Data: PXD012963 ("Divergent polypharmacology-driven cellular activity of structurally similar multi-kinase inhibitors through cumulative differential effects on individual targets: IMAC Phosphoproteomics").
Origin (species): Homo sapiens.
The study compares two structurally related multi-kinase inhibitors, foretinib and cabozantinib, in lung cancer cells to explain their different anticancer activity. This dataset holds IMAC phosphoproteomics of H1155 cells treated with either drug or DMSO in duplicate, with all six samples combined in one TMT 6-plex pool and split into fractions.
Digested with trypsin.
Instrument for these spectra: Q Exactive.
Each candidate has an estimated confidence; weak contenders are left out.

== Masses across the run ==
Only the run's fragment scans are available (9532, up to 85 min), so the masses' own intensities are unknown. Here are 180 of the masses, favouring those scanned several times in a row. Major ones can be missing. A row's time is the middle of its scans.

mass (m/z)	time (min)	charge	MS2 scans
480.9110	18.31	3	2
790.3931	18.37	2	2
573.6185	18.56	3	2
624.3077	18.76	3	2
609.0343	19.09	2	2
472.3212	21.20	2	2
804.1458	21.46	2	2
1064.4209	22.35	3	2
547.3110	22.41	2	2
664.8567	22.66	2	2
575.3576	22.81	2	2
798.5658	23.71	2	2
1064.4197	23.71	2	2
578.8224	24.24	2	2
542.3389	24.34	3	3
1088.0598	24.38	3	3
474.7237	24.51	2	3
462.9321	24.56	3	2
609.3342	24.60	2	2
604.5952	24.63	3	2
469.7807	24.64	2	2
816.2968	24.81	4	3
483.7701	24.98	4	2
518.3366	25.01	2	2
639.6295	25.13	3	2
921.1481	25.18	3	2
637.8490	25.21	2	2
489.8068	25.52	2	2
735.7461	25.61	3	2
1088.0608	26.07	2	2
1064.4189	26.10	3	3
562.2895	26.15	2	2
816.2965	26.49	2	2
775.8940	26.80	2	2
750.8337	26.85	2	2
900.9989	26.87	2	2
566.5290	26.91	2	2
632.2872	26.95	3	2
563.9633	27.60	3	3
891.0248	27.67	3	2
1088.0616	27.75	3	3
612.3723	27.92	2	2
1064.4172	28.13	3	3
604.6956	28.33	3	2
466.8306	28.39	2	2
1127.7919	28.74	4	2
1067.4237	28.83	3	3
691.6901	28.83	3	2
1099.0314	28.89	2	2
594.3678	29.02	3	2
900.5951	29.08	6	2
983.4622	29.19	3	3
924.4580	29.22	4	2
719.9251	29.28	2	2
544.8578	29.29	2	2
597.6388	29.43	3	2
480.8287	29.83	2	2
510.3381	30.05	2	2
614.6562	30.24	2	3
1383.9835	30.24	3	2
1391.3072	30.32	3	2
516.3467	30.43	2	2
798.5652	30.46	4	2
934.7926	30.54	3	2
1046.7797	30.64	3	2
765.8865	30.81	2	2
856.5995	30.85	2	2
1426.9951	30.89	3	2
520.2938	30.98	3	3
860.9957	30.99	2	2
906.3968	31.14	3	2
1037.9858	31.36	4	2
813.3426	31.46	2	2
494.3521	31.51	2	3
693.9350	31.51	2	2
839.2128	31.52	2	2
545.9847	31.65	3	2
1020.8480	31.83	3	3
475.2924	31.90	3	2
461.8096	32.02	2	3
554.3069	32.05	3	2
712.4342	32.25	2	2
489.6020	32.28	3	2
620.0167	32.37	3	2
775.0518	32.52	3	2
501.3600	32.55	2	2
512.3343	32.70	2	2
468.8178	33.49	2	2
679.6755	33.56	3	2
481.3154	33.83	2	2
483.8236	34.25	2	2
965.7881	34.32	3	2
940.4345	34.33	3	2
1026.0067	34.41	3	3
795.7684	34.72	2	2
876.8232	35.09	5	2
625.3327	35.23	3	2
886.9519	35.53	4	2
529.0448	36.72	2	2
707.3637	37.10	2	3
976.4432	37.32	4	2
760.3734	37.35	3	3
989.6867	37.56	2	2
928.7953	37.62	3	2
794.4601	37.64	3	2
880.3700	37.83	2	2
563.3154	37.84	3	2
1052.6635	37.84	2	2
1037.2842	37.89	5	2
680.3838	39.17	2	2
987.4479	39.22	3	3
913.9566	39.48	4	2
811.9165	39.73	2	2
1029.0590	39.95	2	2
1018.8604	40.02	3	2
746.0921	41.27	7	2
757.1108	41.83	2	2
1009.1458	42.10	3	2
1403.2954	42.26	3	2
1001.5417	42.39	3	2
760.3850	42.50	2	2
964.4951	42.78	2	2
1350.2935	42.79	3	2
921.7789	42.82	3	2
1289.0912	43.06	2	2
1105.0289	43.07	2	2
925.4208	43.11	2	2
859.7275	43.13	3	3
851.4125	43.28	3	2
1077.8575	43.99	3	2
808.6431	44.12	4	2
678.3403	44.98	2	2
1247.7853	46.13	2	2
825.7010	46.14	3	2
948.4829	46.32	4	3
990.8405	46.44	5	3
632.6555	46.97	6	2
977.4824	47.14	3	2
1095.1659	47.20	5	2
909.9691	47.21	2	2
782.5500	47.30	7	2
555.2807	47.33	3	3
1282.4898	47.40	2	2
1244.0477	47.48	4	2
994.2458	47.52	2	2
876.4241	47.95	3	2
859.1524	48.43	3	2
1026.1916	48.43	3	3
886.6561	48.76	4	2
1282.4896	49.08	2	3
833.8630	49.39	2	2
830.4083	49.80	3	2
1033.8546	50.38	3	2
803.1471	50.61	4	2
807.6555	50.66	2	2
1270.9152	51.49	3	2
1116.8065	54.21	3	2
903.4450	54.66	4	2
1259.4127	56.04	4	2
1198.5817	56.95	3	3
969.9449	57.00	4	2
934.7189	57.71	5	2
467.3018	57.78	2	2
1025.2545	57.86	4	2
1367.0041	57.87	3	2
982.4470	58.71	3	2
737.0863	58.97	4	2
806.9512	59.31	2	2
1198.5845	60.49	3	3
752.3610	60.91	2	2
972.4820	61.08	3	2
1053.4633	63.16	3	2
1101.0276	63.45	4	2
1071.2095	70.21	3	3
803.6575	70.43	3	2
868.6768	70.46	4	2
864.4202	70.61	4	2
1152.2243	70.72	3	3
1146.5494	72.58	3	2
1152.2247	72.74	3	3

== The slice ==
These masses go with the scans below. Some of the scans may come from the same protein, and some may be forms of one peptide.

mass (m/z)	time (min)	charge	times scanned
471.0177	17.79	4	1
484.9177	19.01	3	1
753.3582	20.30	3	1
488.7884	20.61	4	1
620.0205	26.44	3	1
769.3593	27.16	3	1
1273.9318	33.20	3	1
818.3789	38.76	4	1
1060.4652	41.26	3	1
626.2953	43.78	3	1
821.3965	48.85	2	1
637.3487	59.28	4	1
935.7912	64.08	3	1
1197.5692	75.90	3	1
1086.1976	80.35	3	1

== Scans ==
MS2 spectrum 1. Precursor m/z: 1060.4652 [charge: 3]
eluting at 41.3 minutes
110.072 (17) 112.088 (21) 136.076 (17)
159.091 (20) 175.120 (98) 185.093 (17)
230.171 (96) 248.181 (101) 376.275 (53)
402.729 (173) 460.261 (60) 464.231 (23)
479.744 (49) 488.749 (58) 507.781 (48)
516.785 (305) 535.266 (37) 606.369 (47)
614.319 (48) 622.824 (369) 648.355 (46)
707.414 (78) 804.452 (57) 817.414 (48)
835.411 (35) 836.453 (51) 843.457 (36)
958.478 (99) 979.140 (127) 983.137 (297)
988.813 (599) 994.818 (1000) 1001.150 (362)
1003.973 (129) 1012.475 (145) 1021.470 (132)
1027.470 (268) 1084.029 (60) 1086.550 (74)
Interpreted peaks:
y1	175.120
y4	464.231
y5	535.266
y6	648.355
y7	804.452
y7(2+)	402.729
y9(2+)	516.785
y11(2+)	622.824
b2	460.261
y9-H2O(2+)	507.781
y19-H3PO4(2+)	1012.475
b6-H3PO4	843.457
b7-H3PO4	958.478
b7-H3PO4(2+)	479.744
R-NH3 immonium	112.088
whole tag	230.171
ID: [TMT6plex]-TEARS[Phospho]SDEENGPPSS[Phospho]PDLDRIAASMR picked at isotope +2
Probability: 40%
Alternative assignments: [TMT6plex]-TEARSS[Phospho]DEENGPPSS[Phospho]PDLDRIAASMR picked at isotope +2, probability 35%; [TMT6plex]-T[Phospho]EARSSDEENGPPSS[Phospho]PDLDRIAASMR picked at isotope +2, probability 10%
Positional isomers that this scan does not fully resolve.
From: Proline-rich AKT1 substrate 1 (AKT1S1, Q96B36)

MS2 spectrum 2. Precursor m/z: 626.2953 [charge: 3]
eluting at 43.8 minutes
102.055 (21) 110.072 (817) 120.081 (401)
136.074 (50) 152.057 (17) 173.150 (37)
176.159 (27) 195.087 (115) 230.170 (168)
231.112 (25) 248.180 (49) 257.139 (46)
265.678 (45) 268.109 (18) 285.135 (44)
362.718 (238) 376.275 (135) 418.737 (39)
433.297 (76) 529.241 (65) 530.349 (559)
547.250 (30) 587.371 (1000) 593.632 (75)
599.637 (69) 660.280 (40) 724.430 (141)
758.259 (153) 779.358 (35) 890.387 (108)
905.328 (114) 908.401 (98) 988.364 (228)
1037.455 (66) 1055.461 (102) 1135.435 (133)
Interpreted peaks:
y1	376.275
y2	433.297
y3	530.349
y3(2+)	265.678
y4	587.371
y5	724.430
y5(2+)	362.718
b4	758.259
b5	905.328
b3-H3PO4	529.241
b4-H3PO4	660.280
b6-H3PO4	908.401
b6-H2O	988.364
b7-H3PO4	1055.461
b7-H2O	1135.435
precursor-H3PO4(3+)	593.632
int. HG	195.087
int. FH-CO	257.139
int. FH	285.135
H immonium	110.072
F immonium	120.081
whole tag	230.170
ID: [TMT6plex]-S[Phospho]DDMFTFHGPGK[TMT6plex]
Probability: 99%
From: E3 SUMO-protein ligase RanBP2 (RANBP2, P49792)

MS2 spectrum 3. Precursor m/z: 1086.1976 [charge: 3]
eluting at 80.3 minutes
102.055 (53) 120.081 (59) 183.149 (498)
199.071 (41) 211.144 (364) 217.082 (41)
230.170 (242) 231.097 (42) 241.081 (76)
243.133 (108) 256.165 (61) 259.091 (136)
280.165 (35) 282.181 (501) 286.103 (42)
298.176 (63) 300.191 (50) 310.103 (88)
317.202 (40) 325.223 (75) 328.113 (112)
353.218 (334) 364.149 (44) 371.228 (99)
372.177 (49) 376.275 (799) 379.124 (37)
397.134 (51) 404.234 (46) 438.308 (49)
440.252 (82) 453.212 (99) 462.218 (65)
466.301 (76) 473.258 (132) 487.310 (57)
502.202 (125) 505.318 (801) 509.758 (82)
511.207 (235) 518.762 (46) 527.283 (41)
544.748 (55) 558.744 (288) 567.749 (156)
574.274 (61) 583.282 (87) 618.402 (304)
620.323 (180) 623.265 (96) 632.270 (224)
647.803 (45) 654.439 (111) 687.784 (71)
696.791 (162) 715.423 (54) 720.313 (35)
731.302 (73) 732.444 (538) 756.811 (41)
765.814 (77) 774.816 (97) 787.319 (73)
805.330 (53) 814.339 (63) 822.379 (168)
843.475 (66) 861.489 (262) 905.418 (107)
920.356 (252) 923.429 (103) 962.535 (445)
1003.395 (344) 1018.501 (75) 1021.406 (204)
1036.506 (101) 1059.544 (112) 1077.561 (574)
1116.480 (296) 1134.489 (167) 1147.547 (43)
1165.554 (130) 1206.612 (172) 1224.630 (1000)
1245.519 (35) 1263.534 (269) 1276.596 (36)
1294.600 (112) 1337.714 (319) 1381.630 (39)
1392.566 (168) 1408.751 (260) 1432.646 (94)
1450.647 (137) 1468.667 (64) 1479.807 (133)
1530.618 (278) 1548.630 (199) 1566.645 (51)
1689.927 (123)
Interpreted peaks:
y1	376.275
y2	505.318
y3	618.402
y4	732.444
y5	861.489
y6	962.535
y7	1077.561
y8	1224.630
y9	1337.714
y10	1408.751
y13	1689.927
b1	317.202
b2	404.234
b5	805.330
b6	920.356
b7	1021.406
b8	1134.489
b9	1263.534
b10	1392.566
b12	1566.645
y2-H2O	487.310
y4-NH3	715.423
y5-H2O	843.475
y7-H2O	1059.544
y8-H2O	1206.612
b3-H3PO4	473.258
b4-H3PO4	620.323
b5-H2O	787.319
b6-H3PO4	822.379
b7-H3PO4	923.429
b7-H2O	1003.395
b8-H3PO4	1036.506
b8-H2O	1116.480
b9-H3PO4	1165.554
b9-H2O	1245.519
b10-H3PO4	1294.600
b11-H3PO4	1381.630
b12-H3PO4	1468.667
b12-H2O	1548.630
int. PI-CO	183.149
int. DT-H2O	199.071
int. PI	211.144
int. DT	217.082
int. TE	231.097
int. EE-H2O	241.081
int. LE	243.133
int. IAA	256.165
int. EE	259.091
int. SPI-H2O	280.165
int. PIA	282.181
int. SPI	298.176
int. PIAA	353.218
int. FDT	364.149
int. LEE	372.177
int. PIAAI	466.301
E immonium	102.055
F immonium	120.081
whole tag	230.170
ID: [TMT6plex]-SSS[Phospho]FSDTLEESSPIAAIFDTENLEK[TMT6plex] picked at isotope +1
Probability: 95%
From: Desmoplakin (DSP, P15924)

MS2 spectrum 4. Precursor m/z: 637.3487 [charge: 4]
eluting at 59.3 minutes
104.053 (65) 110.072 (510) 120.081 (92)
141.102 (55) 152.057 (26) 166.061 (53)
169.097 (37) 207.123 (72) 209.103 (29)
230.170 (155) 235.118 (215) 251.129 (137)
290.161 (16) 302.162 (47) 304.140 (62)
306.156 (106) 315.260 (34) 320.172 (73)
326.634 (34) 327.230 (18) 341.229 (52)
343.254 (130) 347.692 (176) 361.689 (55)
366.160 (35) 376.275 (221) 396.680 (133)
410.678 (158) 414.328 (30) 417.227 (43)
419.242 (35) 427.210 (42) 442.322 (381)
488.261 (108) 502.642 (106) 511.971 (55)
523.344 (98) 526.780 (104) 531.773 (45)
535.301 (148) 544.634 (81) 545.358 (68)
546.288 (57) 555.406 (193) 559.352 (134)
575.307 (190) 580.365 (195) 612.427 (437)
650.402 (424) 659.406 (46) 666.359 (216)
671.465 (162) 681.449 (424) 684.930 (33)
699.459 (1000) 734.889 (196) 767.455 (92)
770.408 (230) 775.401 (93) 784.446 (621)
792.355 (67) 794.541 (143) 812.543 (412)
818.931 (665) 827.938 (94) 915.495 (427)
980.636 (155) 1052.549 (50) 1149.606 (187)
Interpreted peaks:
y1	376.275
y2	523.344
y3	580.365
y6	915.495
y7	1052.549
y7(2+)	526.780
y8	1149.606
y8(2+)	575.307
b1	343.254
b2	442.322
b3	555.406
b4	612.427
b5	699.459
b6	812.543
b8	980.636
b9(2+)	559.352
b13(3+)	544.634
y10-H3PO4(2+)	666.359
y11-H3PO4(2+)	734.889
y12-H3PO4(2+)	770.408
y13-H3PO4(2+)	818.931
b5-H2O	681.449
b11-H3PO4(2+)	650.402
b13-H3PO4(2+)	767.455
a1	315.260
a2	414.328
a5	671.465
int. PA-CO	141.102
int. PA	169.097
int. PH-CO	207.123
int. AH	209.103
int. PH	235.118
int. PAH	306.156
int. PHM	366.160
int. LPAH	419.242
M immonium	104.053
H immonium	110.072
F immonium	120.081
whole tag	230.170
ID: [TMT6plex]-LVIGSLPAHLS[Phospho]PHMFGGFK[TMT6plex]
Probability: 99%
From: E3 ubiquitin-protein ligase ZNRF2 (ZNRF2, Q8NHG8)

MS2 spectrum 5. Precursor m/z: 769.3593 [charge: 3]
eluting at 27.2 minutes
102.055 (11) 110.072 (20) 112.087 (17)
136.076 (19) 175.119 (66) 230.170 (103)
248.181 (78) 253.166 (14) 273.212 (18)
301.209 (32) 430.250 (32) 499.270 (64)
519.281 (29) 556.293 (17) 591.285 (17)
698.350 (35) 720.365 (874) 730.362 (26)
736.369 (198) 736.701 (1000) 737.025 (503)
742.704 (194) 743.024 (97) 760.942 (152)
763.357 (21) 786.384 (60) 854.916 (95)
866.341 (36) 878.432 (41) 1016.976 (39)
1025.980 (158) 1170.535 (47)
Interpreted peaks:
y1	175.119
y7	591.285
y10	878.432
y12	1170.535
y14(2+)	720.365
y17(2+)	854.916
b1	301.209
b2	430.250
b6	866.341
b3-H3PO4	499.270
b4-H3PO4	556.293
b8-H3PO4(2+)	519.281
a1	273.212
precursor-H3PO4(3+)	736.369
precursor-NH3(3+)	763.357
E immonium	102.055
R-NH3 immonium	112.087
Y immonium	136.076
whole tag	230.170
precursor-H3PO4(3+) isotope	736.701
ID: [TMT6plex]-AES[Phospho]GPDLRYEVTSGGGGTSR picked at isotope +1
Probability: 90%
From: Desmoplakin (DSP, P15924)

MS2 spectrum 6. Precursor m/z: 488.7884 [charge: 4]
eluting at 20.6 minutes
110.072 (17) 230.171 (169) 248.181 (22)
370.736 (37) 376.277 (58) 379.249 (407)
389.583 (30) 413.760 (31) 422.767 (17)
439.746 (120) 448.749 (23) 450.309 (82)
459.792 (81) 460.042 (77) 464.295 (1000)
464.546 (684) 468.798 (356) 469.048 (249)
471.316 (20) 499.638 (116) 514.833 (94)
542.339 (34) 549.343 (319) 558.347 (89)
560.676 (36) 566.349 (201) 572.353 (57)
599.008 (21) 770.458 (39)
Interpreted peaks:
y1	376.277
y4(2+)	379.249
b2	471.316
b4(2+)	450.309
b5(2+)	514.833
y4-NH3(2+)	370.736
y5-H3PO4(2+)	413.760
b6-H3PO4(2+)	549.343
precursor-H3PO4(4+)	464.295
int. AK[TMT6plex]E	558.347
whole tag	230.171
precursor-H3PO4(4+) isotope	464.546
ID: [TMT6plex]-LQAK[TMT6plex]ES[Phospho]PQRK[TMT6plex]
Probability: 99%
From: WD repeat-containing protein 43 (WDR43, Q15061)

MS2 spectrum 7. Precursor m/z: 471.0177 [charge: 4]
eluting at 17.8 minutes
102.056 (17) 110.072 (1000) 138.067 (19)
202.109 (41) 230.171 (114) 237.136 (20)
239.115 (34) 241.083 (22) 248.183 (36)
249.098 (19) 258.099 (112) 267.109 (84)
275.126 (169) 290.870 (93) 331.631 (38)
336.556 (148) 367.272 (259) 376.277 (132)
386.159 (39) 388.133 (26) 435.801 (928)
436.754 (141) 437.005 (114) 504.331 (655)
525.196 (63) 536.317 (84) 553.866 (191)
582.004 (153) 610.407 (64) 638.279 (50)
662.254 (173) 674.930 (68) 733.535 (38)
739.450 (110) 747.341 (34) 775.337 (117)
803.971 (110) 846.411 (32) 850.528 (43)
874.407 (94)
Interpreted peaks:
y1	376.277
y2	733.535
y2(2+)	367.272
y3(2+)	435.801
y3(3+)	290.870
y4(2+)	504.331
y4(3+)	336.556
y5(2+)	553.866
y6(2+)	610.407
y7(2+)	674.930
y8(2+)	739.450
y9(2+)	803.971
y9(3+)	536.317
y10(3+)	582.004
y10(4+)	436.754
b2	275.126
b2(2+)	138.067
b4(2+)	267.109
b5	662.254
b5(2+)	331.631
b6	775.337
b7	874.407
b3-H2O	386.159
a6	747.341
a7	846.411
int. VH	237.136
int. EEE	388.133
int. HEEE	525.196
E immonium	102.056
H immonium	110.072
whole tag	230.171
y10(4+) isotope	437.005
ID: HHEEEIVHHK[TMT6plex]K[TMT6plex]
Probability: 99%
From: ATPase inhibitor, mitochondrial (ATP5IF1, Q9UII2)

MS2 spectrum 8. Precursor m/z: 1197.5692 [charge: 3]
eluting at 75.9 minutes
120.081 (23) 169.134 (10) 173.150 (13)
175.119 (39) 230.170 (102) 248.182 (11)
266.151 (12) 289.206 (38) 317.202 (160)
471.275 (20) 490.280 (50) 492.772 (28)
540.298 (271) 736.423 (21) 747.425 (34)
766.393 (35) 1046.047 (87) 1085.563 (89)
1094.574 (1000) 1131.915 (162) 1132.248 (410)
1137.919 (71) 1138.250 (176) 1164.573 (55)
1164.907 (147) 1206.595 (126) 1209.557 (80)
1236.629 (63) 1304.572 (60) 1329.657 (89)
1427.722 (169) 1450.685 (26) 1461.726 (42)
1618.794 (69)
Interpreted peaks:
y1	175.119
y4	490.280
y6	766.393
y10	1209.557
y12	1450.685
y15(2+)	1046.047
y16(2+)	1094.574
y18(2+)	1206.595
b1	317.202
b3	471.275
y16-H2O(2+)	1085.563
y20-H3PO4(2+)	1236.629
y22-H3PO4(2+)	1329.657
y24-H3PO4(2+)	1427.722
b4-H3PO4	540.298
b6-H3PO4	736.423
b12-H3PO4	1304.572
a1	289.206
precursor-H3PO4(3+)	1164.573
F immonium	120.081
whole tag	230.170
precursor-H3PO4(3+) isotope	1164.907
ID: [TMT6plex]-SPGS[Phospho]PVGEGTGS[Phospho]PPK[TMT6plex]WQIGEQEFEALMR picked at isotope +1
Probability: 85%
From: Alpha-adducin (ADD1, P35611)

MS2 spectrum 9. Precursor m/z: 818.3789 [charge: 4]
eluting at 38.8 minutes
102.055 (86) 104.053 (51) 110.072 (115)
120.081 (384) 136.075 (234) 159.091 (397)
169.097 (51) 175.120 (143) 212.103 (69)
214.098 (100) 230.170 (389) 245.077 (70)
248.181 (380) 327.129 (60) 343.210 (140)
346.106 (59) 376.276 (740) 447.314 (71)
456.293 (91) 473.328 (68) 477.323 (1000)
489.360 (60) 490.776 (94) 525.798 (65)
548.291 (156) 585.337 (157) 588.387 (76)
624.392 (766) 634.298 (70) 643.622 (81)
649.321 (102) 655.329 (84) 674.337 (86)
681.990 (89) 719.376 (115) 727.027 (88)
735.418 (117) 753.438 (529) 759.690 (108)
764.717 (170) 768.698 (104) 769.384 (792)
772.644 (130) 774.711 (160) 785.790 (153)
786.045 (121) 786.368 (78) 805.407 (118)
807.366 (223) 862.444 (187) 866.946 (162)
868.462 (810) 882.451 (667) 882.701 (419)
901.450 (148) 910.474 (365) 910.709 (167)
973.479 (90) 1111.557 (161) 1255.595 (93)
Interpreted peaks:
y1	376.276
y2	477.323
y3	624.392
y4	753.438
y5	868.462
y7	1111.557
b13(3+)	643.622
y4-H2O	735.418
y12-NH3(2+)	807.366
b5-H3PO4(2+)	525.798
int. DE	245.077
E immonium	102.055
F immonium	120.081
Y immonium	136.075
W immonium	159.091
whole tag	230.170
ID: [TMT6plex]-RAS[Phospho]S[Phospho]K[TMT6plex]GGGGYTC[Carbamidomethyl]QSGSGWDEFTK[TMT6plex]
Probability: 15%
Alternative assignments: [TMT6plex]-RASSK[TMT6plex]GGGGYTC[Carbamidomethyl]QS[Phospho]GS[Phospho]GWDEFTK[TMT6plex], probability 10%; [TMT6plex]-RASSK[TMT6plex]GGGGY[Phospho]TC[Carbamidomethyl]QS[Phospho]GSGWDEFTK[TMT6plex], probability 5%; [TMT6plex]-RASSK[TMT6plex]GGGGYT[Phospho]C[Carbamidomethyl]QS[Phospho]GSGWDEFTK[TMT6plex], probability 5%
Positional isomers that this scan does not fully resolve.
From: Desmoplakin (DSP, P15924), if the peptide is right

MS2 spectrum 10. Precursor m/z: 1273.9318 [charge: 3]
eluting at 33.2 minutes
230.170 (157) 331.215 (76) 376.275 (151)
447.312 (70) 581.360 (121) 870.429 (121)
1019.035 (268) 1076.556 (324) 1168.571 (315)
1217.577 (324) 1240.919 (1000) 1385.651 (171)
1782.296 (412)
Interpreted peaks:
y1	376.275
y2	447.312
y14(2+)	1019.035
y15(2+)	1076.556
y17(2+)	1217.577
b1	331.215
b3	581.360
b5	870.429
b10	1385.651
y17-H3PO4(2+)	1168.571
precursor-H3PO4(3+)	1240.919
whole tag	230.170
ID: [TMT6plex]-TLHC[Carbamidomethyl]EGTEIN[Deamidated]S[Phospho]DDEQESK[TMT6plex]EVEETATAK[TMT6plex] picked at isotope +1
Probability: 90%
From: Condensin complex subunit 3 (NCAPG, Q9BPX3)

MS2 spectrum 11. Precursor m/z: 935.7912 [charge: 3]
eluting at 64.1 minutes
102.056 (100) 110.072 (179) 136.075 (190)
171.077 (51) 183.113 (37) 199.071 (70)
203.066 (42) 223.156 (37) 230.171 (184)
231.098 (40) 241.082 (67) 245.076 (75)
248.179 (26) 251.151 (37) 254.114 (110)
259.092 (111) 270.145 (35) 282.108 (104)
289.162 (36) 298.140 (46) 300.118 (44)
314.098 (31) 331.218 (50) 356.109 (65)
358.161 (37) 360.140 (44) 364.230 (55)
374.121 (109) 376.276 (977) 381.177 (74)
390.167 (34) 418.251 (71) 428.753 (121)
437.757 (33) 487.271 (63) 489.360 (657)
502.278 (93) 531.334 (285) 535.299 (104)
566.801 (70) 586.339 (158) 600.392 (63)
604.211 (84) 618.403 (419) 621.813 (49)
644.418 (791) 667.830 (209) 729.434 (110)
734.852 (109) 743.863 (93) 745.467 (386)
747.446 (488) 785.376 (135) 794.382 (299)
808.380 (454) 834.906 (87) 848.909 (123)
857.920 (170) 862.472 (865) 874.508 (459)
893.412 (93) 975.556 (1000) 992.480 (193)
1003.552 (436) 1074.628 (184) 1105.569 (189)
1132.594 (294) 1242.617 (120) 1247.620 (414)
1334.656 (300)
Interpreted peaks:
y1	376.276
y2	489.360
y3	618.403
y4	747.446
y5	862.472
y6	975.556
y7	1074.628
b1	331.218
b2	418.251
b3	531.334
b4	644.418
b5	745.467
b6	874.508
b7	1003.552
b8	1132.594
b9	1247.620
b10	1334.656
y3-H2O	600.392
y4-H2O	729.434
int. DS	203.066
int. TE	231.098
int. EE-H2O	241.082
int. ED	245.076
int. EE	259.092
int. EED-H2O	356.109
int. LDE	358.161
int. TEE	360.140
int. EED	374.121
E immonium	102.056
whole tag	230.171
ID: [TMT6plex]-TSLITEEEDSTS[Phospho]EVLDEELK[TMT6plex]
Probability: 75%
Alternative assignments: [TMT6plex]-TSLITEEEDST[Phospho]SEVLDEELK[TMT6plex], probability 25%
Positional isomers that this scan does not fully resolve.
From: Soluble lamin-associated protein of 75 kDa (FAM169A, Q9Y6X4)

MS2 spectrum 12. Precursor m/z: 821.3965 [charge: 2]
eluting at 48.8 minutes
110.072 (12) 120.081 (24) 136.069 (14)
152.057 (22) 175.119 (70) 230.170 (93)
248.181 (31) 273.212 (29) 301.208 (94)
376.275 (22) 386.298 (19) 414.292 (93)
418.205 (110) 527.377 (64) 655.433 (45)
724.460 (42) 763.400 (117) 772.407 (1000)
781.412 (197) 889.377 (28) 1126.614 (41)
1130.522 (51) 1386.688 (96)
Interpreted peaks:
y1	175.119
y3	418.205
b1	301.208
b2	414.292
b3	527.377
b4	655.433
y7-H3PO4	889.377
y9-H3PO4	1130.522
b5-H3PO4	724.460
b8-H3PO4	1126.614
a1	273.212
a2	386.298
precursor-H3PO4(2+)	772.407
whole tag	230.170
ID: [TMT6plex]-AILQS[Phospho]WTDNER
Probability: 85%
Alternative assignments: [TMT6plex]-AILQSWT[Phospho]DNER, probability 15%
Positional isomers that this scan does not fully resolve.
From: 5-azacytidine-induced protein 2 (AZI2, Q9H6S1)

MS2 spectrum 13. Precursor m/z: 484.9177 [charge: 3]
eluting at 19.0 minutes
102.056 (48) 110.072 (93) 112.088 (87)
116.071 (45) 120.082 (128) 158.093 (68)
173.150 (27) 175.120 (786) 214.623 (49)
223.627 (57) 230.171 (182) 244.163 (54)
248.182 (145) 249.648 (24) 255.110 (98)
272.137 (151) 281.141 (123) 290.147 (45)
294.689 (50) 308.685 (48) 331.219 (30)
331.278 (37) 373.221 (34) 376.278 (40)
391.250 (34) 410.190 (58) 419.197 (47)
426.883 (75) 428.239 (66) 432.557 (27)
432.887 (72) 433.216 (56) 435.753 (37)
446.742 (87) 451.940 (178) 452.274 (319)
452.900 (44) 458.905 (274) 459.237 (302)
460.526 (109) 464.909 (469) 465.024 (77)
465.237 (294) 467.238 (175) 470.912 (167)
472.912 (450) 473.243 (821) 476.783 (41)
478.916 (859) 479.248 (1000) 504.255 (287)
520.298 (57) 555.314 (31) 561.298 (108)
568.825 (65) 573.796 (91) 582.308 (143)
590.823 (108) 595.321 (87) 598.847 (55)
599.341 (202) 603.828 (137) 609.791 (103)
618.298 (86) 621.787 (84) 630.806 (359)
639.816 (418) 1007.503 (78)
Interpreted peaks:
y1	175.120
y2	290.147
y3(2+)	223.627
y4(2+)	281.141
y6(2+)	419.197
b1	331.219
b2(2+)	244.163
b3(2+)	308.685
b5(2+)	446.742
b6	1007.503
b6(2+)	504.255
b7(2+)	582.308
b8(2+)	639.816
y1-NH3	158.093
y2-H2O	272.137
y3-H2O	428.239
y3-H2O(2+)	214.623
y6-H2O(2+)	410.190
b3-NH3	599.341
b7-NH3(2+)	573.796
precursor-H2O(3+)	478.916
precursor-NH3(3+)	479.248
E immonium	102.056
R-NH3 immonium	112.088
F immonium	120.082
whole tag	230.171
ID: [TMT6plex]-TREFEDRDR
Probability: 99%
From: Core-binding factor subunit beta (CBFB, Q13951)

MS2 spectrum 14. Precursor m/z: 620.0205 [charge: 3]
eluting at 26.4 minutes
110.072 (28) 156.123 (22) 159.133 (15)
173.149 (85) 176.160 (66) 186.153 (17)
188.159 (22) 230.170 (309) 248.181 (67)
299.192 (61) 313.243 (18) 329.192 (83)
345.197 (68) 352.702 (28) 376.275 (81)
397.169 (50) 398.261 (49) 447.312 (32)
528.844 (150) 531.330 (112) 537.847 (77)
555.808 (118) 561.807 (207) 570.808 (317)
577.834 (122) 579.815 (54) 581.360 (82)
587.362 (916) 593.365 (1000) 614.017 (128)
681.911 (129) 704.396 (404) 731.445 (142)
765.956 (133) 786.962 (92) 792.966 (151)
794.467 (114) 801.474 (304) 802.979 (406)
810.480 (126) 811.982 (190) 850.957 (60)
Interpreted peaks:
y1	376.275
y2	447.312
y4	704.396
y4(2+)	352.702
y5(2+)	531.330
y8(2+)	681.911
y9(2+)	731.445
b1	397.169
b6(2+)	577.834
b2-H3PO4	398.261
b6-H3PO4(2+)	528.844
precursor-H3PO4(3+)	587.362
precursor-H2O(3+)	614.017
whole tag	230.170
ID: [TMT6plex]-S[Phospho]VSTLK[TMT6plex]PC[Carbamidomethyl]AK[TMT6plex]
Probability: 99%
From: Protein MON2 homolog (MON2, Q7Z3U7)

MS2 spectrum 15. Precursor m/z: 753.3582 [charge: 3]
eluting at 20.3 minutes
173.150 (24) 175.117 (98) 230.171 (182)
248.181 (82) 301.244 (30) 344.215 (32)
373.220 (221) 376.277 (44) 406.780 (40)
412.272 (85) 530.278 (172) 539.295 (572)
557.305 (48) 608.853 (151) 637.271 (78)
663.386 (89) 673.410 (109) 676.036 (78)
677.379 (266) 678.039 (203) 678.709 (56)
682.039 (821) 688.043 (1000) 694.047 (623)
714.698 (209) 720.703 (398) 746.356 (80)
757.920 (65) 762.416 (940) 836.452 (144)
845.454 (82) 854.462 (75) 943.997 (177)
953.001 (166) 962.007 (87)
Interpreted peaks:
y1	175.117
y3	373.220
y5	637.271
b1	344.215
b3	530.278
b5	746.356
b7(2+)	608.853
b8(2+)	677.379
y5-H3PO4	539.295
b10-H3PO4(2+)	762.416
precursor-H3PO4(3+)	720.703
whole tag	230.171
ID: [TMT6plex]-NADSEIK[TMT6plex]HST[Phospho]PS[Phospho]PTR
Probability: 95%
From: E3 SUMO-protein ligase RanBP2 (RANBP2, P49792)

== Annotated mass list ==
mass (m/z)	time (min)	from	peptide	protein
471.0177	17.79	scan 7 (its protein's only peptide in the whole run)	HHEEEIVHHK[TMT6plex]K[TMT6plex]	ATP5IF1 (rests on one peptide)
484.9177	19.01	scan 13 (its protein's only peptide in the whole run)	[TMT6plex]-TREFEDRDR	CBFB (rests on one peptide)
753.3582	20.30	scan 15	[TMT6plex]-NADSEIK[TMT6plex]HST[Phospho]PS[Phospho]PTR	RANBP2
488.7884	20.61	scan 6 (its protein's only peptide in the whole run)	[TMT6plex]-LQAK[TMT6plex]ES[Phospho]PQRK[TMT6plex]	WDR43 (rests on one peptide)
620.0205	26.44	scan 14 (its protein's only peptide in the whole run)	[TMT6plex]-S[Phospho]VSTLK[TMT6plex]PC[Carbamidomethyl]AK[TMT6plex]	MON2 (rests on one peptide)
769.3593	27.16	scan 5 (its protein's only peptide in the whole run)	[TMT6plex]-AES[Phospho]GPDLRYEVTSGGGGTSR picked at isotope +1	DSP (rests on one peptide)
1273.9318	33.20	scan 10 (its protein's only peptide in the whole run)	[TMT6plex]-TLHC[Carbamidomethyl]EGTEIN[Deamidated]S[Phospho]DDEQESK[TMT6plex]EVEETATAK[TMT6plex] picked at isotope +1	NCAPG (rests on one peptide)
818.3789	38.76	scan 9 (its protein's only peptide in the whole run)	[TMT6plex]-RAS[Phospho]S[Phospho]K[TMT6plex]GGGGYTC[Carbamidomethyl]QSGSGWDEFTK[TMT6plex] (only a guess)	DSP, if the peptide is right (rests on one peptide)
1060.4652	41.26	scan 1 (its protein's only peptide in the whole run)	[TMT6plex]-TEARS[Phospho]SDEENGPPSS[Phospho]PDLDRIAASMR picked at isotope +2 (site uncertain)	AKT1S1 (rests on one peptide)
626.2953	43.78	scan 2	[TMT6plex]-S[Phospho]DDMFTFHGPGK[TMT6plex]	RANBP2
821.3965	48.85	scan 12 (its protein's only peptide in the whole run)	[TMT6plex]-AILQS[Phospho]WTDNER (site uncertain)	AZI2 (rests on one peptide)
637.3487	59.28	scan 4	[TMT6plex]-LVIGSLPAHLS[Phospho]PHMFGGFK[TMT6plex]	ZNRF2
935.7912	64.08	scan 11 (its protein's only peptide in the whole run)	[TMT6plex]-TSLITEEEDSTS[Phospho]EVLDEELK[TMT6plex] (site uncertain)	FAM169A (rests on one peptide)
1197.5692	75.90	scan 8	[TMT6plex]-SPGS[Phospho]PVGEGTGS[Phospho]PPK[TMT6plex]WQIGEQEFEALMR picked at isotope +1	ADD1
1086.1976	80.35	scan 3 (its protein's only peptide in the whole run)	[TMT6plex]-SSS[Phospho]FSDTLEESSPIAAIFDTENLEK[TMT6plex] picked at isotope +1	DSP (rests on one peptide)

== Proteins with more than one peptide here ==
- Scans 2 and 15: 2 peptides of E3 SUMO-protein ligase RanBP2 (RANBP2, P49792). These scans cover residues 770-784 and 1128-1139 of its 3224 residues.
- Scans 3 and 5: 2 peptides of Desmoplakin (DSP, P15924). These scans cover residues 20-39 and 2606-2630 of its 2871 residues. Scan 9 may belong here too.